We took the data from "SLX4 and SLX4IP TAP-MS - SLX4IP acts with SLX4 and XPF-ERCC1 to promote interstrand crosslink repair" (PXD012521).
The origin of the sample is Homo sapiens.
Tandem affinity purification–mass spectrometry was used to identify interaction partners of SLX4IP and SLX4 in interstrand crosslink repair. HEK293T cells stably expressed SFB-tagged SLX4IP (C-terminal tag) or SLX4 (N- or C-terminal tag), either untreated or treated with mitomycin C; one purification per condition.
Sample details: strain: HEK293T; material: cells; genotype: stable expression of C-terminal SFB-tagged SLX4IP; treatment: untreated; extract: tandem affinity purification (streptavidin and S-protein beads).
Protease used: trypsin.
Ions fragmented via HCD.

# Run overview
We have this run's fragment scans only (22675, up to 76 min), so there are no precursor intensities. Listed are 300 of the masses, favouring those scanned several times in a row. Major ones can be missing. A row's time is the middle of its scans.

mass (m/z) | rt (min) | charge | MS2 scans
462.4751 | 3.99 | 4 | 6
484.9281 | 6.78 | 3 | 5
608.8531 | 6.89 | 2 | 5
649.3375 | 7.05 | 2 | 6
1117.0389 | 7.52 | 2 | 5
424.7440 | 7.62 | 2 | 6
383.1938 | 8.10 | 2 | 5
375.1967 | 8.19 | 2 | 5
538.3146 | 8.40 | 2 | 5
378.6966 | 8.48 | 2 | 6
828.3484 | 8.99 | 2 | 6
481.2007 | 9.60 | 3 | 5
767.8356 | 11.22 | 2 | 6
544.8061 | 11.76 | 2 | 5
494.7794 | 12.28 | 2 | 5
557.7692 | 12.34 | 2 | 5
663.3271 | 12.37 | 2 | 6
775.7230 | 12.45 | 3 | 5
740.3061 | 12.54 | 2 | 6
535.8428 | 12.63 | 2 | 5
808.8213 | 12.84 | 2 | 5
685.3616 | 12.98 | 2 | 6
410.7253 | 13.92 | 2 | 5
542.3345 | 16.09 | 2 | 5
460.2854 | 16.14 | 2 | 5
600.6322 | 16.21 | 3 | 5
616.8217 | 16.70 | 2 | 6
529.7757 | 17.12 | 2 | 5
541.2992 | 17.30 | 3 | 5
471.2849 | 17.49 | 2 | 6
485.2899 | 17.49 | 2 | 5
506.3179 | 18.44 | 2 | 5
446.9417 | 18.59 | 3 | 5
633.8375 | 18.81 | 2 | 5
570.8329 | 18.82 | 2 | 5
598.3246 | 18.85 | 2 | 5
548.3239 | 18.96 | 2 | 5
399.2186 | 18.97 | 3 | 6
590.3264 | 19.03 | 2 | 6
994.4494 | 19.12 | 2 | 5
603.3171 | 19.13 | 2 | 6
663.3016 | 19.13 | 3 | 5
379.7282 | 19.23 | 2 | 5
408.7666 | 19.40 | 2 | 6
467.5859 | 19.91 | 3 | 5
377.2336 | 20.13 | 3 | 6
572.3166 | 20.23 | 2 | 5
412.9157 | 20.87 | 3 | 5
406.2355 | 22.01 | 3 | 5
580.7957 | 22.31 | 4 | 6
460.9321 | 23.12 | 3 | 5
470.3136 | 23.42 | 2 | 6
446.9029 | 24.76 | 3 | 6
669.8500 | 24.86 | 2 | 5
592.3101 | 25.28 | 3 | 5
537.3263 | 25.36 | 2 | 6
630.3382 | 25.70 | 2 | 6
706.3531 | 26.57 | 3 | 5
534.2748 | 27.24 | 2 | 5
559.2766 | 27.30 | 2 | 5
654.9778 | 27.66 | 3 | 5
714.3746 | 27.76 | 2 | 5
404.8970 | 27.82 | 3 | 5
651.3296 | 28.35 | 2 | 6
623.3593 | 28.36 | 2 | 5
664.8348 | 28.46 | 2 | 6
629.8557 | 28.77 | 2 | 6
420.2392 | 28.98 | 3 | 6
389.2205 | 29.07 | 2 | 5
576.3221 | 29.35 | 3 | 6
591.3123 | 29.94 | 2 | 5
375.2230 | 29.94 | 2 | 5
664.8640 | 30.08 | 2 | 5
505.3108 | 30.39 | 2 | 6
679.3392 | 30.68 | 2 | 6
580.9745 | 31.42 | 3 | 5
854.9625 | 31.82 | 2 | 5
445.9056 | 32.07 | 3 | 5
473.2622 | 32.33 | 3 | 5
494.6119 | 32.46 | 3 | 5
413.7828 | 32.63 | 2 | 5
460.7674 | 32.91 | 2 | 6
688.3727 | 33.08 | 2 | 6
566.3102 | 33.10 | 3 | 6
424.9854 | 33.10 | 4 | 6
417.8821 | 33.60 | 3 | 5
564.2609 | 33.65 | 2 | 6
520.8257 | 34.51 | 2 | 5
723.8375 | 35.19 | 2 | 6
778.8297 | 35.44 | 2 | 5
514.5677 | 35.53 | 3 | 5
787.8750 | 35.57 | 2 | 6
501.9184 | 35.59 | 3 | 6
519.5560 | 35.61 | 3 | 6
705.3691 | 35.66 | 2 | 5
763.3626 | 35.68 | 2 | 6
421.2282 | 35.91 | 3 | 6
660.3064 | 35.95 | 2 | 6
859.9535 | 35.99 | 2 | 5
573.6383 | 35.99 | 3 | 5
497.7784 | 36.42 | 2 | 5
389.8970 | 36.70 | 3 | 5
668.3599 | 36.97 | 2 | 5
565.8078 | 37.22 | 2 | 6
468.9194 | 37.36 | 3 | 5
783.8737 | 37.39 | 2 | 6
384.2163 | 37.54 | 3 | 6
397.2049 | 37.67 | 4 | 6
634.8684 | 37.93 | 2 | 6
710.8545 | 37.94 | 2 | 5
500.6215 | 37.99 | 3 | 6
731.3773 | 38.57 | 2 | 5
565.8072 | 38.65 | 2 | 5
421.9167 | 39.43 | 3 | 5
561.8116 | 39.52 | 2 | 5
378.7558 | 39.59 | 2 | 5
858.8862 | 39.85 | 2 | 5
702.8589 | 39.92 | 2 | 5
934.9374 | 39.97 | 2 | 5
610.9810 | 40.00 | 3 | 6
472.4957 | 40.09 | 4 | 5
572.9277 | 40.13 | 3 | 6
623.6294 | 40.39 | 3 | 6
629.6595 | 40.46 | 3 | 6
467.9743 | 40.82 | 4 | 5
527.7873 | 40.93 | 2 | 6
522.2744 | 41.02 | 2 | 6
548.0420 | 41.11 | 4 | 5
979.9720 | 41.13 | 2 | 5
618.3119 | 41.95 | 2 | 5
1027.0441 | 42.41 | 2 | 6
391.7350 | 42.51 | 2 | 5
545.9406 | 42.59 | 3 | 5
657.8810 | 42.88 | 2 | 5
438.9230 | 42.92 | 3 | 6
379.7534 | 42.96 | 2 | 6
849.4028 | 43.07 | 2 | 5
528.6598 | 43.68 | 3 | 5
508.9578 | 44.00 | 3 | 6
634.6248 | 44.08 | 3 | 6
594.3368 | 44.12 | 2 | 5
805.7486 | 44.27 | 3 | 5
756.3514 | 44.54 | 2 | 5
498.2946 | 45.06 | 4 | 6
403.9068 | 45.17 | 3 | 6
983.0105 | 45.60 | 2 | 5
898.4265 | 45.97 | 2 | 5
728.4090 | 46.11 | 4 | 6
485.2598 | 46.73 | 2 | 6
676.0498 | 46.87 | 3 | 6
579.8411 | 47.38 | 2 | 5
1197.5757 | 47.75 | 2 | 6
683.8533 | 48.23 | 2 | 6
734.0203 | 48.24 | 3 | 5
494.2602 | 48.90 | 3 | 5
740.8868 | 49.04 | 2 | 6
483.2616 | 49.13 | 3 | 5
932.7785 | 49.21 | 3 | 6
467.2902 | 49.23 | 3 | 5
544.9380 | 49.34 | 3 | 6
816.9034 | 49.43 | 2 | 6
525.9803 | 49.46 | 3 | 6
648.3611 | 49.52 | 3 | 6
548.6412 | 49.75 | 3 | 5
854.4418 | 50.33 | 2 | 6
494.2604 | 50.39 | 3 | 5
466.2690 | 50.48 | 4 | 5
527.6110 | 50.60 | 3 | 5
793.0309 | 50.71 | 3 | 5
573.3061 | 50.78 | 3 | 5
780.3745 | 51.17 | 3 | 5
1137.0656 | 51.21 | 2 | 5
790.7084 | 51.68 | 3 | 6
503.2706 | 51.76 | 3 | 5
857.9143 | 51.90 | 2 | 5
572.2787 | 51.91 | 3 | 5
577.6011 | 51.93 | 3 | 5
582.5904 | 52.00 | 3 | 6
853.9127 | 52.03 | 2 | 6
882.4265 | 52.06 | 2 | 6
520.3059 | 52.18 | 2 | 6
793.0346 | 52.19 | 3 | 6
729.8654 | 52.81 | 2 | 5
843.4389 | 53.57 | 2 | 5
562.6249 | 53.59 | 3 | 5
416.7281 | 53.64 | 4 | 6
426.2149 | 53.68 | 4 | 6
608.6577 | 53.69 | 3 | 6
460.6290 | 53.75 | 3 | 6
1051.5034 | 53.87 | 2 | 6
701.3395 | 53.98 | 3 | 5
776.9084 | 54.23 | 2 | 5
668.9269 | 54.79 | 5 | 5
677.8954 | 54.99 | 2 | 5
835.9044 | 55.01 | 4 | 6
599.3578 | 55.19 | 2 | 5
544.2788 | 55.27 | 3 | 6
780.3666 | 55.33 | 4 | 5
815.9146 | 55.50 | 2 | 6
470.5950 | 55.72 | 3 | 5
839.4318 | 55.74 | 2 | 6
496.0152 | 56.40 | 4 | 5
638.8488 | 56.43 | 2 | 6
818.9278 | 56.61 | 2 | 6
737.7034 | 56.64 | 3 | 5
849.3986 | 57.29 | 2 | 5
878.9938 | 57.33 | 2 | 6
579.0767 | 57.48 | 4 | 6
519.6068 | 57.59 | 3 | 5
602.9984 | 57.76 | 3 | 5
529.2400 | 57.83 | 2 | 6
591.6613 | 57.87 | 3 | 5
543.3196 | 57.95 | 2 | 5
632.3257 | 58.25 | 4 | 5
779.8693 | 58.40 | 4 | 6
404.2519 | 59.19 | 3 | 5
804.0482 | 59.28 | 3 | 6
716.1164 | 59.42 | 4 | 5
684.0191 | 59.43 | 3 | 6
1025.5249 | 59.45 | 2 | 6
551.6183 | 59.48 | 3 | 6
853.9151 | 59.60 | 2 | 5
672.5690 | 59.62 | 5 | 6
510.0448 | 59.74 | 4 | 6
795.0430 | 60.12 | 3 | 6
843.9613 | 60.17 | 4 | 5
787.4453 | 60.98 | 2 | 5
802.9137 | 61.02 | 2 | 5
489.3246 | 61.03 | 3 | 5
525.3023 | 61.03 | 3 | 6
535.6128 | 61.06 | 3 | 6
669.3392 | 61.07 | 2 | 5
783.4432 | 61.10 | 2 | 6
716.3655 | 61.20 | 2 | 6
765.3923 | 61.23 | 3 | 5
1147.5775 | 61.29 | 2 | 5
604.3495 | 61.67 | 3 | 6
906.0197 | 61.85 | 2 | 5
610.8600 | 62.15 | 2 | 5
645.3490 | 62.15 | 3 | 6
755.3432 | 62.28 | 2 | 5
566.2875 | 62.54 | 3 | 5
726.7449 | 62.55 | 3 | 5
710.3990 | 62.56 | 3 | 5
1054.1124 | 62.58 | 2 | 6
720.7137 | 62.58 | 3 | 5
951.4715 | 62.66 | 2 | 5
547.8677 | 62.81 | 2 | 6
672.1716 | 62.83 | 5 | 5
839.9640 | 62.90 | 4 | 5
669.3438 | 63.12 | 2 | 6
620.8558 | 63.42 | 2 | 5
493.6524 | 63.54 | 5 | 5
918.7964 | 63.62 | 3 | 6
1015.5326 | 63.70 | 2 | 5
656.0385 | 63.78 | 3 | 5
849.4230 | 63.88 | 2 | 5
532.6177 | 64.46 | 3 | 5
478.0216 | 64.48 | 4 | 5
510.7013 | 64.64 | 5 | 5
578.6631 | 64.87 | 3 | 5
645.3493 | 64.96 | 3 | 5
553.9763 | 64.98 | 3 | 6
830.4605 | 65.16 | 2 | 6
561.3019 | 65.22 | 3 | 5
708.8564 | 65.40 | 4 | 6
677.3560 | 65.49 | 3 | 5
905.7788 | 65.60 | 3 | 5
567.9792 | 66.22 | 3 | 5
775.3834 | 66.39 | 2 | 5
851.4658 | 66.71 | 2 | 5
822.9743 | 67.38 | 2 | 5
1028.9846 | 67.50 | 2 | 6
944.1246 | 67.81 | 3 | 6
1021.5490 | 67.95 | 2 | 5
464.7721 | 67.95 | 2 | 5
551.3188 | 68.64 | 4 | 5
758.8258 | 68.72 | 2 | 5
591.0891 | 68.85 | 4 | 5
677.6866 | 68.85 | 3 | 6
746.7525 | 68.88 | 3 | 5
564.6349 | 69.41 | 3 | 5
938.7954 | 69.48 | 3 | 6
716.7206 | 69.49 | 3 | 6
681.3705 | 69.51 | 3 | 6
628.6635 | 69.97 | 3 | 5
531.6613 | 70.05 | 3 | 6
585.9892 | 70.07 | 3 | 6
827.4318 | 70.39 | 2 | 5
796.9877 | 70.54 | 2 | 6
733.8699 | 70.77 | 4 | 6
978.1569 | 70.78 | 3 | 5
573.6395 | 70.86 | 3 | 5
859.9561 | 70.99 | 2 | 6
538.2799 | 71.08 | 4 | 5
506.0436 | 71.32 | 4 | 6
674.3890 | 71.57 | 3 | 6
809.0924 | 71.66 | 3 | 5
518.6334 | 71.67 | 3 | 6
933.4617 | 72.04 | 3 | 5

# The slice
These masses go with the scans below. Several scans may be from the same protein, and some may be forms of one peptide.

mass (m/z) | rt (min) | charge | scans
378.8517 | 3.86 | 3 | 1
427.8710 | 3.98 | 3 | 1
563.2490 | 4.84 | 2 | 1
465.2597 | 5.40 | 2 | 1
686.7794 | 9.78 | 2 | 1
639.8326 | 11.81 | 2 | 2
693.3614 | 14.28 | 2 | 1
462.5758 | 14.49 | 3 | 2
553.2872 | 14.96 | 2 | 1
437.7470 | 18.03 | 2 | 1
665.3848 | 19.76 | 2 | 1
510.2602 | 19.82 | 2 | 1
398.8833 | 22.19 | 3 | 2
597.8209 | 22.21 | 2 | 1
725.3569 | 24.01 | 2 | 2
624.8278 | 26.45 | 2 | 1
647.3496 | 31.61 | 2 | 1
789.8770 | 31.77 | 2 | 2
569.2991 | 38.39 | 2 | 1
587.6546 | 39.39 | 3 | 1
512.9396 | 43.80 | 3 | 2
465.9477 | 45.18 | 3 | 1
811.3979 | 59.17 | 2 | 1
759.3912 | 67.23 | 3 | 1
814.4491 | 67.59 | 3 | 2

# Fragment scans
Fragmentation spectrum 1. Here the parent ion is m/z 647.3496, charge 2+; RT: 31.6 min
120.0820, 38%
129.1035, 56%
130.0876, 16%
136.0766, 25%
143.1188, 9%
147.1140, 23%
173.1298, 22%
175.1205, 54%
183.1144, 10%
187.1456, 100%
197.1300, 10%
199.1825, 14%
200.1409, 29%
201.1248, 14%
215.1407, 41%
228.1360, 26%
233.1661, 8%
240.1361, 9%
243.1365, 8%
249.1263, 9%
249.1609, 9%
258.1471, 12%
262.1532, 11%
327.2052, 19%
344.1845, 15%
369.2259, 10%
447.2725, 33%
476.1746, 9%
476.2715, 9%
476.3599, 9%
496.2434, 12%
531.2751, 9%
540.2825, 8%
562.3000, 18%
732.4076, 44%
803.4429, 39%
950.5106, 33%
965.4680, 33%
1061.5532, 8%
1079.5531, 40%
Rank 1: TIEFAGLDGSKR (very strong, 99%)
From: Low-density lipoprotein receptor-related protein 4 (LRP4, O75096)
Ions assigned: 175.1205: y1; 447.2725: y4; 562.3000: y5; 732.4076: y7; 803.4429: y8; 950.5106: y9; 1079.5531: y10; 540.2825: y10^2; 215.1407: b2; 344.1845: b3; 1061.5532: y10-18; 531.2751: y10-18^2; 197.1300: b2-18; 187.1456: a2; 243.1365: int IE; 120.0820: F immonium

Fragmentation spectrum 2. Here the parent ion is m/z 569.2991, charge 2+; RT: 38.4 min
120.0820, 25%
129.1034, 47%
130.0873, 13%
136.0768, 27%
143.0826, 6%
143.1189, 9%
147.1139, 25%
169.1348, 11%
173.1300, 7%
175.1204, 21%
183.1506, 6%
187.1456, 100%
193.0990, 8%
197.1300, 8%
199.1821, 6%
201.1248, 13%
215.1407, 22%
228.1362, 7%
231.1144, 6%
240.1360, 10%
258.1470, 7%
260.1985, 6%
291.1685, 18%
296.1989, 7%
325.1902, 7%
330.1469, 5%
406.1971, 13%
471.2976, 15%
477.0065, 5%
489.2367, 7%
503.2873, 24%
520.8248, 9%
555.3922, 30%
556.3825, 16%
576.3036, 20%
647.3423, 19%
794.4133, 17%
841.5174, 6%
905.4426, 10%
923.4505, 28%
Compared with scan 1, this peptide measures about 156.10 Da lighter. Shared peaks include that scan's b2. Shifted by that mass: that scan's y4 to 291.1685 (y3 here), y5 to 406.1971 (y4 here), y7 to 576.3036 (y6 here), y8 to 647.3423 (y7 here), y9 to 794.4133 (y8 here).
Rank 1: TIEFAGLDGSK (very strong, 99%)
From: Low-density lipoprotein receptor-related protein 4 (LRP4, O75096)
Ions assigned: 147.1139: y1; 291.1685: y3; 406.1971: y4; 576.3036: y6; 647.3423: y7; 794.4133: y8; 923.4505: y9; 215.1407: b2; 129.1034: y1-18; 130.0873: y1-17; 905.4426: y9-18; 197.1300: b2-18; 187.1456: a2; 120.0820: F immonium

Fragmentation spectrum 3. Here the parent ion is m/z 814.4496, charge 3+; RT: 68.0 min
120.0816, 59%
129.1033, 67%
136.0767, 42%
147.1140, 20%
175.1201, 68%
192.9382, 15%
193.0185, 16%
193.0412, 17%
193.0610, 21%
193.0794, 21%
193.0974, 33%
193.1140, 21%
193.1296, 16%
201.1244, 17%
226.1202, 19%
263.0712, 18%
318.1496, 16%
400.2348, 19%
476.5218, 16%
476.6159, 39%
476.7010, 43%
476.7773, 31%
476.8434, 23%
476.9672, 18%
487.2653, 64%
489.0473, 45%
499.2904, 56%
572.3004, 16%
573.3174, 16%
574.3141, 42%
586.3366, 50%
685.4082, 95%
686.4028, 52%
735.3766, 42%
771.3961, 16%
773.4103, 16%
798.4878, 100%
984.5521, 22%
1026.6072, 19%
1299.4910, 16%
Rank 1: NKETVLANVEGLM(ox)DIIVVSPQR (strong, 90%)
From: Low-density lipoprotein receptor-related protein 4 (LRP4, O75096)
Ions assigned: 175.1201: y1; 400.2348: y3; 487.2653: y4; 586.3366: y5; 685.4082: y6; 798.4878: y7; 1026.6072: y9; 572.3004: b5; 226.1202: b2-17; 318.1496: int GLM(ox)

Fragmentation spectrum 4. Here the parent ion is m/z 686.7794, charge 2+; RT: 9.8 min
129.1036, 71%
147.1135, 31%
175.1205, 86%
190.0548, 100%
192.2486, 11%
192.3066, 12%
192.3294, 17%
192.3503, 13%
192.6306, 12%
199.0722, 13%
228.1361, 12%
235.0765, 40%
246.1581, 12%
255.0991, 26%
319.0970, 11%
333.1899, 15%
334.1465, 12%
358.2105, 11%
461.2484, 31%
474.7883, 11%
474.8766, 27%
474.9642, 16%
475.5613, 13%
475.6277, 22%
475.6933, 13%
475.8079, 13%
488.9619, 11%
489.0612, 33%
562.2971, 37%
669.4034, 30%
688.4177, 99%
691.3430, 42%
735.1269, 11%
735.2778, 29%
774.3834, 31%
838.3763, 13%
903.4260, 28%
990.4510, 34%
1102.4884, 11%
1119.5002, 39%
Rank 1: (ac)-M(ox)ESEM(ox)ETQSAR (very strong, 99%)
From: RNA-binding protein PNO1 (PNO1, Q9NRX1)
Ions assigned: 175.1205: y1; 246.1581: y2; 333.1899: y3; 461.2484: y4; 562.2971: y5; 691.3430: y6; 838.3763: y7; 190.0548: b1; 319.0970: b2; 774.3834: y7-64; 903.4260: y8-64; 990.4510: y9-64; 1119.5002: y10-64; 255.0991: b2-64

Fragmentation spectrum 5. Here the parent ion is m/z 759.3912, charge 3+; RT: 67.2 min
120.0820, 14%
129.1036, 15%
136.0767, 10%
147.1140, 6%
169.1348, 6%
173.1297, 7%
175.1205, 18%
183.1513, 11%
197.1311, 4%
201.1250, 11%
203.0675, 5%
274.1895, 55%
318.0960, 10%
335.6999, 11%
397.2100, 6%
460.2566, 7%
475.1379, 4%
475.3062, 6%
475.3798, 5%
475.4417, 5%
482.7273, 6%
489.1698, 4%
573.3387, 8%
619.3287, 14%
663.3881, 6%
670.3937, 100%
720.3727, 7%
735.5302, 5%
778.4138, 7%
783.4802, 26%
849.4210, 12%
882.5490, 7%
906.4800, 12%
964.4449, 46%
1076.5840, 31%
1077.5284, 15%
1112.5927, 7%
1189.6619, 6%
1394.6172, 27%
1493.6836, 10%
Rank 1: RISFDTEDLSDDVIPLADVR (very strong, 99%)
From: Low-density lipoprotein receptor-related protein 4 (LRP4, O75096)
Ions assigned: 175.1205: y1; 274.1895: y2; 460.2566: y4; 573.3387: y5; 670.3937: y6; 335.6999: y6^2; 783.4802: y7; 882.5490: y8; 1112.5927: y10; 619.3287: b5; 720.3727: b6; 849.4210: b7; 964.4449: b8; 482.7273: b8^2; 1077.5284: b9; 1394.6172: b12; 1493.6836: b13; 173.1297: int IS-28; 201.1250: int IS; 203.0675: int SD; 318.0960: int SDD; 397.2100: int PLAD; 120.0820: F immonium

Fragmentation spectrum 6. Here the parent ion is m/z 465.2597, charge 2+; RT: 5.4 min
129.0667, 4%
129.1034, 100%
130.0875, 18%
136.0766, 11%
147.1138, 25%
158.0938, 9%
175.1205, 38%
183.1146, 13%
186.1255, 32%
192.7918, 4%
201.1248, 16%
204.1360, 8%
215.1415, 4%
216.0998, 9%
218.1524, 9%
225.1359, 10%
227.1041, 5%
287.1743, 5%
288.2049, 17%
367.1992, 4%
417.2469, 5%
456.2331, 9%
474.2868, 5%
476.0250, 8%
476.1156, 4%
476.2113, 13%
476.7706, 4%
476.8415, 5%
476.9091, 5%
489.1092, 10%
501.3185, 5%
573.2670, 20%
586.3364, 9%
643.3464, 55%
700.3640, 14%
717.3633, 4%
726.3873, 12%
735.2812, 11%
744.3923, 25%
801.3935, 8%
Rank 1: GKTPEEIR (very strong, 99%)
From: S-phase kinase-associated protein 1 (SKP1, P63208)
Ions assigned: 175.1205: y1; 288.2049: y2; 417.2469: y3; 643.3464: y5; 744.3923: y6; 186.1255: b2; 287.1743: b3; 158.0938: y1-17; 726.3873: y6-18; 367.1992: b4-17

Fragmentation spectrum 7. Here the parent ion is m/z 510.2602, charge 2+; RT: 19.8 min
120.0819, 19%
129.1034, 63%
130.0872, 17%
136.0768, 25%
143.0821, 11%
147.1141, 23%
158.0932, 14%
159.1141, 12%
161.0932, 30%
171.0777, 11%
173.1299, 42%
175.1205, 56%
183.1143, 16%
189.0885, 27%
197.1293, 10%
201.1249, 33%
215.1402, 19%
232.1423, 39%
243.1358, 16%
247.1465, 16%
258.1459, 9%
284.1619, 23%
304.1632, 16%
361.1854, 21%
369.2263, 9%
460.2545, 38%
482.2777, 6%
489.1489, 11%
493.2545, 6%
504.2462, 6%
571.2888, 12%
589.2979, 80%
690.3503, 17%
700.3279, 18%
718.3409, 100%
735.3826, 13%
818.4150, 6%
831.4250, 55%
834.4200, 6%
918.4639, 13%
Rank 1: TSLEEVEGR (very strong, 99%)
From: Low-density lipoprotein receptor-related protein 4 (LRP4, O75096)
Ions assigned: 175.1205: y1; 232.1423: y2; 361.1854: y3; 460.2545: y4; 589.2979: y5; 718.3409: y6; 831.4250: y7; 918.4639: y8; 189.0885: b2; 158.0932: y1-17; 571.2888: y5-18; 700.3279: y6-18; 171.0777: b2-18; 284.1619: b3-18; 161.0932: a2; 173.1299: int SL-28; 183.1143: int SL-18; 201.1249: int SL; 215.1402: int LE-28; 243.1358: int LE

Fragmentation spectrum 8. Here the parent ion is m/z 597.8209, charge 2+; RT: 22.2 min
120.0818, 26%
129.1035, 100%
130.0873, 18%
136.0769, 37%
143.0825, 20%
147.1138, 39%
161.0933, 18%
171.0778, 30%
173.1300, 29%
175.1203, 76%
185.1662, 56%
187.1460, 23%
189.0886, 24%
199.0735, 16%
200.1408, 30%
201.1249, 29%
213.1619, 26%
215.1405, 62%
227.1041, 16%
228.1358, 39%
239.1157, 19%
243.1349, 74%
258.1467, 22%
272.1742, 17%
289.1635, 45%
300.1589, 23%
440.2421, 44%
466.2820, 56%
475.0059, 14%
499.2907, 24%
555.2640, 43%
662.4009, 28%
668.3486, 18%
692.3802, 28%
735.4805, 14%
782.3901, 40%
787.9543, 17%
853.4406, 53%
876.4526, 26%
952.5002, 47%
Rank 1: IEVANLDGAHR (very strong, 99%)
From: Low-density lipoprotein receptor-related protein 4 (LRP4, O75096)
Ions assigned: 175.1203: y1; 440.2421: y4; 555.2640: y5; 668.3486: y6; 782.3901: y7; 853.4406: y8; 952.5002: y9; 243.1349: b2; 215.1405: a2; 300.1589: int EVA

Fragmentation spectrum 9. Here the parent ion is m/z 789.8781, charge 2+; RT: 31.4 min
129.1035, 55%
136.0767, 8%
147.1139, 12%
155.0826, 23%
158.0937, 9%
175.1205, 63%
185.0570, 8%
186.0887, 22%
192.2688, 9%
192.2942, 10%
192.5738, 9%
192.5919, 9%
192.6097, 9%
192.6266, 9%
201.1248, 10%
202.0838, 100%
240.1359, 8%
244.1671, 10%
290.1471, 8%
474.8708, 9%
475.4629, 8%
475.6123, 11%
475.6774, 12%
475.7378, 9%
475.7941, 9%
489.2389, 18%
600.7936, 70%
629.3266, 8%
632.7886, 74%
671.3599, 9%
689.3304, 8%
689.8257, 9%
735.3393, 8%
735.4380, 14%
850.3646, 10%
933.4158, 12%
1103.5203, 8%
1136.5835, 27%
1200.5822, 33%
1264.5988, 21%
Rank 1: SNLPGLM(ox)DM(ox)QAVDR (strong, 90%)
From: Low-density lipoprotein receptor-related protein 4 (LRP4, O75096)
Ions assigned: 175.1205: y1; 290.1471: y2; 735.3393: y6; 850.3646: y7; 632.7886: y11^2; 689.3304: y12^2; 202.0838: b2; 158.0937: y1-17; 933.4158: y8-64; 1103.5203: y10-64; 600.7936: y11-64^2; 185.0570: b2-17; 689.8257: y12^2+i

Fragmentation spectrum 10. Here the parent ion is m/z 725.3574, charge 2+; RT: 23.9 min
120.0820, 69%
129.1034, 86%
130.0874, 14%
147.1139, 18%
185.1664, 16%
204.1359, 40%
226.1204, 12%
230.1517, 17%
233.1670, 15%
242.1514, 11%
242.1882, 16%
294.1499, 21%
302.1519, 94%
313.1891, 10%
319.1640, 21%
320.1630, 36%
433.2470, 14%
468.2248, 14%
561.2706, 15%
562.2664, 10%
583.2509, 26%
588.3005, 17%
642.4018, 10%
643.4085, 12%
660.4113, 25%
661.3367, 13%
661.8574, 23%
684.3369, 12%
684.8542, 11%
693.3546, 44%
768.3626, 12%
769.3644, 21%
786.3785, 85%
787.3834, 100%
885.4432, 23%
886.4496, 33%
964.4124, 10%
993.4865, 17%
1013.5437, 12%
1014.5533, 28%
Rank 1: M(ox)TDFDRFKVM(ox)K (weak, 60%)
From: Large ribosomal subunit protein eL14 (RPL14, P50914), if the peptide is right
Ions assigned: 147.1139: y1; 294.1499: y2; 129.1034: y1-18; 130.0874: y1-17; 230.1517: y2-64; 120.0820: F immonium

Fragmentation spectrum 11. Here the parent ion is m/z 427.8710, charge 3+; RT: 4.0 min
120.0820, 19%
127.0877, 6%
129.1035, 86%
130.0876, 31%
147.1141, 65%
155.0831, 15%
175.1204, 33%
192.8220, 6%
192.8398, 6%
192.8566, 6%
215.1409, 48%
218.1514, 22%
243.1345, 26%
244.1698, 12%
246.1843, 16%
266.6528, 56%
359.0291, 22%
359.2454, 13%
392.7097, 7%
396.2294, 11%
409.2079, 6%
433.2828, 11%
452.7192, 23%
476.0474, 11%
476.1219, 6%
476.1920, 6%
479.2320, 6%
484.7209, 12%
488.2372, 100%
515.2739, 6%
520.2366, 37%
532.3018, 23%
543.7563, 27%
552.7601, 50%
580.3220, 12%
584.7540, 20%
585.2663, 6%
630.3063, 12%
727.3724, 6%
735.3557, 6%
Rank 1: IEASSM(ox)DGSGRR (very strong, 99%)
From: Low-density lipoprotein receptor-related protein 4 (LRP4, O75096)
Ions assigned: 175.1204: y1; 532.3018: y5; 266.6528: y5^2; 484.7209: y9^2; 520.2366: y10^2; 584.7540: y11^2; 243.1345: b2; 488.2372: b5; 515.2739: y5-17; 630.3063: y6-17; 452.7192: y9-64^2; 552.7601: y11-64^2; 215.1409: a2

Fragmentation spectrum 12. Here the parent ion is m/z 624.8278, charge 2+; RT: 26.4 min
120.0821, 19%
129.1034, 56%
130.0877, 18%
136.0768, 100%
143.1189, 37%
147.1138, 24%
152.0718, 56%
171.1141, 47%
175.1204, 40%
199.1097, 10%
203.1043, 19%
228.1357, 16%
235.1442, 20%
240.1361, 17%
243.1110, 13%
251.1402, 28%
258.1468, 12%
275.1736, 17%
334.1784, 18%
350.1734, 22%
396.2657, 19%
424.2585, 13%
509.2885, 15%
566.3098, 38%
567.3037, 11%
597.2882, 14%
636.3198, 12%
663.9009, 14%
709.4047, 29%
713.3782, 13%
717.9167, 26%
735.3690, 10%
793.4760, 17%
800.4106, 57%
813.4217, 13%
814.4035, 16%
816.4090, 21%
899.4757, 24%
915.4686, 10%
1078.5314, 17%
Rank 1: none found

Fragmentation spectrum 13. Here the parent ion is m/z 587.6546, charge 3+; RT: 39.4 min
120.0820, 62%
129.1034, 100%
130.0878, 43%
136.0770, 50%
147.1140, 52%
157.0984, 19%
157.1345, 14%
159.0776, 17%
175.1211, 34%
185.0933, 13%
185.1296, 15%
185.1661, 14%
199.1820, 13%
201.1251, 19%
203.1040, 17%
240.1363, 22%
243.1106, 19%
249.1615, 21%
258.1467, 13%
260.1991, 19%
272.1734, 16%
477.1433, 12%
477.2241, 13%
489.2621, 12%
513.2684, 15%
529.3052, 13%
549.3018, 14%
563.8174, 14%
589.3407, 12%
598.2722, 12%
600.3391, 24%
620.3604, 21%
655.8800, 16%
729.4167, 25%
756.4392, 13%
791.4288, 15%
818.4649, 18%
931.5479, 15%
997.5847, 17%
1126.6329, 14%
Rank 1: VGM(ox)FALELQRPPASTK (very strong, 99%)
From: Zinc finger SWIM domain-containing protein 8 (ZSWIM8, A7E2V4)
Ions assigned: 147.1140: y1; 600.3391: y6; 756.4392: y7; 997.5847: y9; 1126.6329: y10; 563.8174: y10^2; 620.3604: y11^2; 655.8800: y12^2; 729.4167: y13^2; 157.0984: b2; 130.0878: y1-17; 240.1363: b3-64; 129.1034: a2; 157.1345: int AL-28; 159.0776: int AS; 185.1296: int AL; 120.0820: F immonium

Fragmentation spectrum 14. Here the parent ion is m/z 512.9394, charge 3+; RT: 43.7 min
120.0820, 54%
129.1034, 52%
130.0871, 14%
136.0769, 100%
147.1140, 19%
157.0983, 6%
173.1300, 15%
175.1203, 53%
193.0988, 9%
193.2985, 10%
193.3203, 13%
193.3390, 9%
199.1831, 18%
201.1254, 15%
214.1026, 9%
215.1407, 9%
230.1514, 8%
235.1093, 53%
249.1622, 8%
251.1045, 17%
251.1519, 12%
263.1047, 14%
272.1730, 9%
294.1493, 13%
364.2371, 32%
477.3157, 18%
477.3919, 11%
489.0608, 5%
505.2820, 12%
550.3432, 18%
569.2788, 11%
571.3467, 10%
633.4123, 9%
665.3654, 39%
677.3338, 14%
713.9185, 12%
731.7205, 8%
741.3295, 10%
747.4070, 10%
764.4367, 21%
Rank 1: LLHIVGYGDFQM(ox)K (very strong, 99%)
From: Pre-rRNA-processing protein TSR1 homolog (TSR1, Q2NL82)
Ions assigned: 147.1140: y1; 294.1493: y2; 569.2788: y4; 741.3295: y6; 364.2371: b3; 477.3157: b4; 633.4123: b6; 129.1034: y1-18; 130.0871: y1-17; 230.1514: y2-64; 505.2820: y4-64; 677.3338: y6-64; 199.1831: a2; 120.0820: F immonium; 136.0769: Y immonium

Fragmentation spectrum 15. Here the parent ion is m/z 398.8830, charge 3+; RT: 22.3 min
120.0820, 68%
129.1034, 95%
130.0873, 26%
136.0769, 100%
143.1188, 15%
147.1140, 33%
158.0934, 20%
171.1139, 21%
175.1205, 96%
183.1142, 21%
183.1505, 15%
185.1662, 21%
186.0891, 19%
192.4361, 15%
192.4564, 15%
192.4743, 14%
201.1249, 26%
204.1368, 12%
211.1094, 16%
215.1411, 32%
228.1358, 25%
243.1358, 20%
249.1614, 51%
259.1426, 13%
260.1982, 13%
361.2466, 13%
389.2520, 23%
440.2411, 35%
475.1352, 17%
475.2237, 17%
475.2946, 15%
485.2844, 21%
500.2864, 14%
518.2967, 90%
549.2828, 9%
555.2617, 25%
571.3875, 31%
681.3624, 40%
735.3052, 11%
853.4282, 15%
The same neutral mass as scan 8, at another charge and at about the same time. Recurring here: scan 8's b2, y1, y4, y5 and y8.
Rank 1: IEVANLDGAHR (very strong, 99%)
From: Low-density lipoprotein receptor-related protein 4 (LRP4, O75096)
Ions assigned: 175.1205: y1; 440.2411: y4; 555.2617: y5; 853.4282: y8; 243.1358: b2; 158.0934: y1-17; 215.1411: a2

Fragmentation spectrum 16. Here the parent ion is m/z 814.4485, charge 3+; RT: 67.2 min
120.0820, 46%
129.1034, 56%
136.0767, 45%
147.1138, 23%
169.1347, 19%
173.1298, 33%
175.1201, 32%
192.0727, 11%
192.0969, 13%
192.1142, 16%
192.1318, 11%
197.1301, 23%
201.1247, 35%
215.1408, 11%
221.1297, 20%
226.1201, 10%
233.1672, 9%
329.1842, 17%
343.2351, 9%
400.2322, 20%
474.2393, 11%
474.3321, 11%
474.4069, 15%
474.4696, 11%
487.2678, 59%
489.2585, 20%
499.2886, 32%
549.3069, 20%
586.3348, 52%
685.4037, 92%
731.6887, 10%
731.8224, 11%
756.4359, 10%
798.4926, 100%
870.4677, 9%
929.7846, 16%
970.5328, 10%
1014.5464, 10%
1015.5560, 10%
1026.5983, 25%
The same precursor as scan 3. The peaks in common include scan 3's y1, y3, y4, y5, y6, y7 and y9.
Rank 1: NKETVLANVEGLM(ox)DIIVVSPQR (strong, 90%)
From: Low-density lipoprotein receptor-related protein 4 (LRP4, O75096)
Ions assigned: 175.1201: y1; 400.2322: y3; 487.2678: y4; 586.3348: y5; 685.4037: y6; 798.4926: y7; 1026.5983: y9; 756.4359: b7; 870.4677: b8; 226.1201: b2-17; 173.1298: int TV-28; 201.1247: int TV

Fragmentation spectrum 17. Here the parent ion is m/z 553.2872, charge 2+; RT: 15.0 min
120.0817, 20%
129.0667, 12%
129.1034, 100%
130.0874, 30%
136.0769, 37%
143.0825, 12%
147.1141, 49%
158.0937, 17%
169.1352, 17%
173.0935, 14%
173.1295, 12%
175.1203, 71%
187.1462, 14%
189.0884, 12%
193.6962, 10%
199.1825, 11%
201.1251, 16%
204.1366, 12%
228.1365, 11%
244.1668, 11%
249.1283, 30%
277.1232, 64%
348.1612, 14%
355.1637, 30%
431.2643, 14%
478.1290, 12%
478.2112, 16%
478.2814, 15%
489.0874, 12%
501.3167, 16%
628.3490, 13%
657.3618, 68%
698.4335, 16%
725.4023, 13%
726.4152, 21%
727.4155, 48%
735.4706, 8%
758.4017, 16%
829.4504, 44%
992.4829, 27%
Rank 1: IM(diox)ATPEQVGK (strong, 90%)
From: X-ray repair cross-complementing protein 6 (XRCC6, P12956)
Ions assigned: 147.1141: y1; 204.1366: y2; 431.2643: y4; 657.3618: y6; 758.4017: y7; 829.4504: y8; 992.4829: y9; 277.1232: b2; 348.1612: b3; 129.1034: y1-18; 130.0874: y1-17; 249.1283: a2; 355.1637: int PEQ

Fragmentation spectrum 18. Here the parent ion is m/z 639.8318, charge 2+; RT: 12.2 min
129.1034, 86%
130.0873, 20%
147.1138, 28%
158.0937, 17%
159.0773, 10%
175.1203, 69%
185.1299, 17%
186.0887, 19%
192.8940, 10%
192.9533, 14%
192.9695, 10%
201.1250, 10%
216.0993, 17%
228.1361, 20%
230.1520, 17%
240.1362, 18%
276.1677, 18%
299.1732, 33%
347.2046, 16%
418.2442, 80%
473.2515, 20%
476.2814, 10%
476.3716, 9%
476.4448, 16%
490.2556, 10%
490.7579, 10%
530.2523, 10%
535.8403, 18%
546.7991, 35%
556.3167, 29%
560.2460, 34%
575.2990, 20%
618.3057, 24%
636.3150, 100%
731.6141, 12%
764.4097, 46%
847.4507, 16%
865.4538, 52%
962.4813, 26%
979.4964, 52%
Rank 1: ADINTKW(diox)AATR (strong, 90%)
From: Large ribosomal subunit protein eL14 (RPL14, P50914)
Ions assigned: 175.1203: y1; 276.1677: y2; 347.2046: y3; 418.2442: y4; 636.3150: y5; 764.4097: y6; 865.4538: y7; 979.4964: y8; 490.2556: y8^2; 546.7991: y9^2; 158.0937: y1-17; 618.3057: y5-18; 847.4507: y7-18; 962.4813: y8-17; 159.0773: a2; 216.0993: int NT; 228.1361: int IN; 230.1520: int TK; 490.7579: y8^2+i

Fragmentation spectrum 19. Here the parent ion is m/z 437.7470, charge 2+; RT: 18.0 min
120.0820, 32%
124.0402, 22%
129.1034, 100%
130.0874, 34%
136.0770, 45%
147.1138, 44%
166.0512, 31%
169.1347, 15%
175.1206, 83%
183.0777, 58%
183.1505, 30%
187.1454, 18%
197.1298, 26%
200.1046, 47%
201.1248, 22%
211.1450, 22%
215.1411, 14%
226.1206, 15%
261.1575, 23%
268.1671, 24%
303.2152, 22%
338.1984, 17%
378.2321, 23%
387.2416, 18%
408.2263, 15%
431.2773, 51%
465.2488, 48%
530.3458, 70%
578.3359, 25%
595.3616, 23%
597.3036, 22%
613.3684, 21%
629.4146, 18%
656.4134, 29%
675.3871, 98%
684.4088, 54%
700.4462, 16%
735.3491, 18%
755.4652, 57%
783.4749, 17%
Rank 1: AQPLGFNK (very strong, 99%)
From: Low-density lipoprotein receptor-related protein 4 (LRP4, O75096)
Ions assigned: 147.1138: y1; 261.1575: y2; 408.2263: y3; 465.2488: y4; 578.3359: y5; 675.3871: y6; 338.1984: y6^2; 200.1046: b2; 129.1034: y1-18; 130.0874: y1-17; 183.0777: b2-17; 597.3036: b6-17; 268.1671: int PLG; 120.0820: F immonium
Looks chimeric with: IRELTAVVQKR, charge 3, m/z 438.28; its peaks: 175.1206: y1; 303.2152: y2; 431.2773: y3; 530.3458: y4; 613.3684: b5; 629.4146: y5; 684.4088: b6; 700.4462: y6; 783.4749: b7

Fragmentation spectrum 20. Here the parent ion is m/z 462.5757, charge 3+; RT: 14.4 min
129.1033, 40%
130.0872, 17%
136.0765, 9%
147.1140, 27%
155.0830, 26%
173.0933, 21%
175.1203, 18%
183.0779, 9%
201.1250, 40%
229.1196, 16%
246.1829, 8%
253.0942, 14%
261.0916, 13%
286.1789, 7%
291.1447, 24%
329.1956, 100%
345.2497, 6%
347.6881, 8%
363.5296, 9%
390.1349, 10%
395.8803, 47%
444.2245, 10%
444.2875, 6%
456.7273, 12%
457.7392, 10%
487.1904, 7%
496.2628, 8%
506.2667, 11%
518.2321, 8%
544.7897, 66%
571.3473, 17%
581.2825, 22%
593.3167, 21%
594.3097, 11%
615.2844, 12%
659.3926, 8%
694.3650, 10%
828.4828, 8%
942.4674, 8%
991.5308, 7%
Rank 1: EAPPM(diox)EKPEVVK (strong, 90%)
From: Small ribosomal subunit protein uS19 (RPS15, P62841)
Ions assigned: 147.1140: y1; 246.1829: y2; 345.2497: y3; 571.3473: y5; 286.1789: y5^2; 828.4828: y7; 991.5308: y8; 496.2628: y8^2; 544.7897: y9^2; 363.5296: y9^3; 593.3167: y10^2; 395.8803: y10^3; 129.1033: y1-18; 130.0872: y1-17; 183.0779: b2-18; 173.0933: a2; 390.1349: int PM(diox)E; 487.1904: int PPM(diox)E; 518.2321: int PM(diox)EK; 615.2844: int PPM(diox)EK

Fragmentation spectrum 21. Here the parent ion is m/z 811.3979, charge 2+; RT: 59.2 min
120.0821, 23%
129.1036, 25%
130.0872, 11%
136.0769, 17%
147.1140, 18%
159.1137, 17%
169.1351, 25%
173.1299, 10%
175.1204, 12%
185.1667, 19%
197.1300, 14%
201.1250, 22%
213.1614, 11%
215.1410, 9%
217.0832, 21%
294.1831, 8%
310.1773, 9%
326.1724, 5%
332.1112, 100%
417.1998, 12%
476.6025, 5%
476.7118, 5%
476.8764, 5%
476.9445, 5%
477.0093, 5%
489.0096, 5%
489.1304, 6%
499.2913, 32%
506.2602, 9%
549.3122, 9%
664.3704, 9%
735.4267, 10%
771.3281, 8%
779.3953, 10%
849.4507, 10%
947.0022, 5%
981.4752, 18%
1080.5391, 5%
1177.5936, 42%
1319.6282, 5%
Rank 1: TDDIPVW(ox)DQEFLK (strong, 90%)
From: S-phase kinase-associated protein 1 (SKP1, P63208)
Ions assigned: 147.1140: y1; 664.3704: y5; 779.3953: y6; 981.4752: y7; 1080.5391: y8; 1177.5936: y9; 217.0832: b2; 332.1112: b3; 129.1036: y1-18; 130.0872: y1-17; 169.1351: int PV-28; 197.1300: int PV; 326.1724: int DIP; 120.0821: F immonium

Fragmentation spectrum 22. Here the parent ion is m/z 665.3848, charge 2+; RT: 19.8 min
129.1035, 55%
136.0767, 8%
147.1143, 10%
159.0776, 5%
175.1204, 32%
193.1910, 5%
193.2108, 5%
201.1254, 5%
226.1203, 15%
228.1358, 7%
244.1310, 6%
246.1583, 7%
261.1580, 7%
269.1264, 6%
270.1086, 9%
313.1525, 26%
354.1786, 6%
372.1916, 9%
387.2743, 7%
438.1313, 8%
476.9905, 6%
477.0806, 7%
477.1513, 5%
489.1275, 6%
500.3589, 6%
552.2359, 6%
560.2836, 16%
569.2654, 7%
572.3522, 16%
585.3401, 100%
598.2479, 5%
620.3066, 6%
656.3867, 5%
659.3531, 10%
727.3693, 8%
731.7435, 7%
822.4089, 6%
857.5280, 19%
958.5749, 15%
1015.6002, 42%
Rank 1: ADKGTGSNVILVR (very strong, 99%)
From: Low-density lipoprotein receptor-related protein 4 (LRP4, O75096)
Ions assigned: 175.1204: y1; 387.2743: y3; 500.3589: y4; 857.5280: y8; 958.5749: y9; 1015.6002: y10; 572.3522: y11^2; 372.1916: b4; 354.1786: b4-18; 159.0776: a2

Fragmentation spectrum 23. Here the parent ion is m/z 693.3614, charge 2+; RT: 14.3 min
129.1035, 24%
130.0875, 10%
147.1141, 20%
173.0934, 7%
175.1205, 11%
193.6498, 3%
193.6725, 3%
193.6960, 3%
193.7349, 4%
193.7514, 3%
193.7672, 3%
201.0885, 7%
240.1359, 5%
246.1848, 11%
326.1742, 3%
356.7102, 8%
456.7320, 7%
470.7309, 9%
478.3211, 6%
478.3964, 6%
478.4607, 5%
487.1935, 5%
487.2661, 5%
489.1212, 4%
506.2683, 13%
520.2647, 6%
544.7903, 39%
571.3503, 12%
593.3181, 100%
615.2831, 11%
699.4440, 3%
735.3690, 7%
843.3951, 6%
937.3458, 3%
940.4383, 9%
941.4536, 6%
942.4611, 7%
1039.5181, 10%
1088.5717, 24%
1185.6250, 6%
The same neutral mass as scan 20, at another charge and at about the same time. The peaks in common include scan 20's y1, y2, y5, y9^2 and y10^2.
Rank 1: EAPPM(diox)EKPEVVK (strong, 90%)
From: Small ribosomal subunit protein uS19 (RPS15, P62841)
Ions assigned: 147.1141: y1; 246.1848: y2; 571.3503: y5; 699.4440: y6; 1088.5717: y9; 544.7903: y9^2; 1185.6250: y10; 593.3181: y10^2; 201.0885: b2; 129.1035: y1-18; 130.0875: y1-17; 173.0934: a2; 326.1742: int PEV; 615.2831: int PPM(diox)EK

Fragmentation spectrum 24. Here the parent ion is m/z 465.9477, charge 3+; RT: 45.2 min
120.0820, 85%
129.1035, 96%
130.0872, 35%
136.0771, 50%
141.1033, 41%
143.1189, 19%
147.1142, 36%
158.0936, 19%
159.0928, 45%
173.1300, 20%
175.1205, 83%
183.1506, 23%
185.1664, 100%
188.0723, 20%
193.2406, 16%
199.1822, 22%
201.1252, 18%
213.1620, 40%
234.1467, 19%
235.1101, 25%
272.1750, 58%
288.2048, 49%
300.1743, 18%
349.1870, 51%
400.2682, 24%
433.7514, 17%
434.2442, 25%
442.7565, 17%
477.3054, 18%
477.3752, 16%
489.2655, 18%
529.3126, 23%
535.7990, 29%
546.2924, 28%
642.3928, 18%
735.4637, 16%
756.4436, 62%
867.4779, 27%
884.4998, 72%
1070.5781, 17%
Rank 1: VLLWQNLEKPR (very strong, 99%)
From: Low-density lipoprotein receptor-related protein 4 (LRP4, O75096)
Ions assigned: 175.1205: y1; 272.1750: y2; 400.2682: y3; 529.3126: y4; 642.3928: y5; 756.4436: y6; 884.4998: y7; 442.7565: y7^2; 1070.5781: y8; 535.7990: y8^2; 213.1620: b2; 158.0936: y1-17; 867.4779: y7-17; 433.7514: y7-18^2; 434.2442: y7-17^2; 185.1664: a2; 300.1743: int LW; 159.0928: W immonium

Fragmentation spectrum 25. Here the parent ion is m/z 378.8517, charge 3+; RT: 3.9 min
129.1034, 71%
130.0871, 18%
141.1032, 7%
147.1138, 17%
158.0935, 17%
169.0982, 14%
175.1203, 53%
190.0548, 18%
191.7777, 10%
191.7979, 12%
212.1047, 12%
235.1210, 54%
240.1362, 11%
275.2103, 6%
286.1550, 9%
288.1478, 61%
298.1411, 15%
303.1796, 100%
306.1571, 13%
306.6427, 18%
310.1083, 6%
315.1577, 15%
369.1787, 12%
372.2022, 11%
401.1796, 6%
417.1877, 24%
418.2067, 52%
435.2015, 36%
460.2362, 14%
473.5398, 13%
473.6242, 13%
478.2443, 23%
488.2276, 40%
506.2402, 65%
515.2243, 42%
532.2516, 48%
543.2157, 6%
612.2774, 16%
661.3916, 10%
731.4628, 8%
Rank 1: HPAEAPNN(deam)GAR (very strong, 99%)
From: Insulin receptor substrate 4 (IRS4, O14654)
Ions assigned: 175.1203: y1; 303.1796: y3; 418.2067: y4; 532.2516: y5; 315.1577: y6^2; 235.1210: b2; 306.1571: b3; 435.2015: b4; 506.2402: b5; 158.0935: y1-17; 286.1550: y3-17; 401.1796: y4-17; 515.2243: y5-17; 612.2774: y6-17; 306.6427: y6-17^2; 288.1478: b3-18; 417.1877: b4-18; 488.2276: b5-18; 478.2443: a5; 141.1032: int PA-28; 169.0982: int PA; 212.1047: int PN; 298.1411: int PAE; 369.1787: int PAEA

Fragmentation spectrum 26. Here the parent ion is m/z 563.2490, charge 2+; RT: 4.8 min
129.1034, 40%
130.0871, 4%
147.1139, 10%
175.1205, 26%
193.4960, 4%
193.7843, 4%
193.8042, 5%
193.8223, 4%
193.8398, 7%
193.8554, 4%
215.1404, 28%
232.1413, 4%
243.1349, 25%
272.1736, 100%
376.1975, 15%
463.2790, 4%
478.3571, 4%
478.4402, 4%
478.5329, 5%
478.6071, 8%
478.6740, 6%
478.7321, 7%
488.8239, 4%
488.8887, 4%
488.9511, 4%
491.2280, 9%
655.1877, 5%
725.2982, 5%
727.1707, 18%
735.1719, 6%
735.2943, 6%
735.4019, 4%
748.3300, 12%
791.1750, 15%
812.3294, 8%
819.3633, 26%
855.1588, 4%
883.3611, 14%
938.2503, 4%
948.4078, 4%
Relative to scan 11, this peptide measures about 156.11 Da lighter. Shared peaks include that scan's b2 and y1. Moved by the same mass: that scan's y5 to 376.1975 (y4 here).
Rank 1: IEASSM(ox)DGSGR (very strong, 99%)
From: Low-density lipoprotein receptor-related protein 4 (LRP4, O75096)
Ions assigned: 175.1205: y1; 232.1413: y2; 376.1975: y4; 491.2280: y5; 725.2982: y7; 812.3294: y8; 883.3611: y9; 243.1349: b2; 748.3300: y8-64; 819.3633: y9-64; 948.4078: y10-64; 215.1404: a2

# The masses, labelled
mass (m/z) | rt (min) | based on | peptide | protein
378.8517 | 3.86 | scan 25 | HPAEAPNN(deam)GAR | IRS4
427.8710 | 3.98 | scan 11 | IEASSM(ox)DGSGRR | LRP4
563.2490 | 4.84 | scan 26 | IEASSM(ox)DGSGR | LRP4
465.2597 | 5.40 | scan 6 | GKTPEEIR | SKP1
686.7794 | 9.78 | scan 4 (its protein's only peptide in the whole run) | (ac)-M(ox)ESEM(ox)ETQSAR | PNO1 (rests on one peptide)
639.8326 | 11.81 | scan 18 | ADINTKW(diox)AATR | RPL14
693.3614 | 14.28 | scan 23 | EAPPM(diox)EKPEVVK | RPS15
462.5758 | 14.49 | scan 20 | EAPPM(diox)EKPEVVK | RPS15
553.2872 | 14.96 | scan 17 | IM(diox)ATPEQVGK | XRCC6
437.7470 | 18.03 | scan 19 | AQPLGFNK | LRP4
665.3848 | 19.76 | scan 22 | ADKGTGSNVILVR | LRP4
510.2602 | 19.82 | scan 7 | TSLEEVEGR | LRP4
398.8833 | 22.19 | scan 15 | IEVANLDGAHR | LRP4
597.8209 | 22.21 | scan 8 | IEVANLDGAHR | LRP4
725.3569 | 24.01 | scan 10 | M(ox)TDFDRFKVM(ox)K (uncertain) | RPL14, if the peptide is right
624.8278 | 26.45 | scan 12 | unassigned | -
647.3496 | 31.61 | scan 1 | TIEFAGLDGSKR | LRP4
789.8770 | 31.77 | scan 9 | SNLPGLM(ox)DM(ox)QAVDR | LRP4
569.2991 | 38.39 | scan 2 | TIEFAGLDGSK | LRP4
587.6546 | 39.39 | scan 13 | VGM(ox)FALELQRPPASTK | ZSWIM8
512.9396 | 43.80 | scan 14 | LLHIVGYGDFQM(ox)K | TSR1
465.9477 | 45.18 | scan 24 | VLLWQNLEKPR | LRP4
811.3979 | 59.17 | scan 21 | TDDIPVW(ox)DQEFLK | SKP1
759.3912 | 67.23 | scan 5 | RISFDTEDLSDDVIPLADVR | LRP4
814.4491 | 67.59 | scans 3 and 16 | NKETVLANVEGLM(ox)DIIVVSPQR | LRP4

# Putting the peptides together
- Scans 1, 2, 3, 5, 7, 8, 9, 11, 15, 16, 19, 22, 24 and 26: 12 peptides of Low-density lipoprotein receptor-related protein 4 (LRP4, O75096). These scans cover residues 535-545, 547-557, 579-590, 754-773, 926-937, 1278-1312, 1589-1610 and 1688-1696 of its 1905 residues.
- Scans 6 and 21: 2 peptides of S-phase kinase-associated protein 1 (SKP1, P63208). These scans cover residues 82-94 and 129-136 of its 163 residues.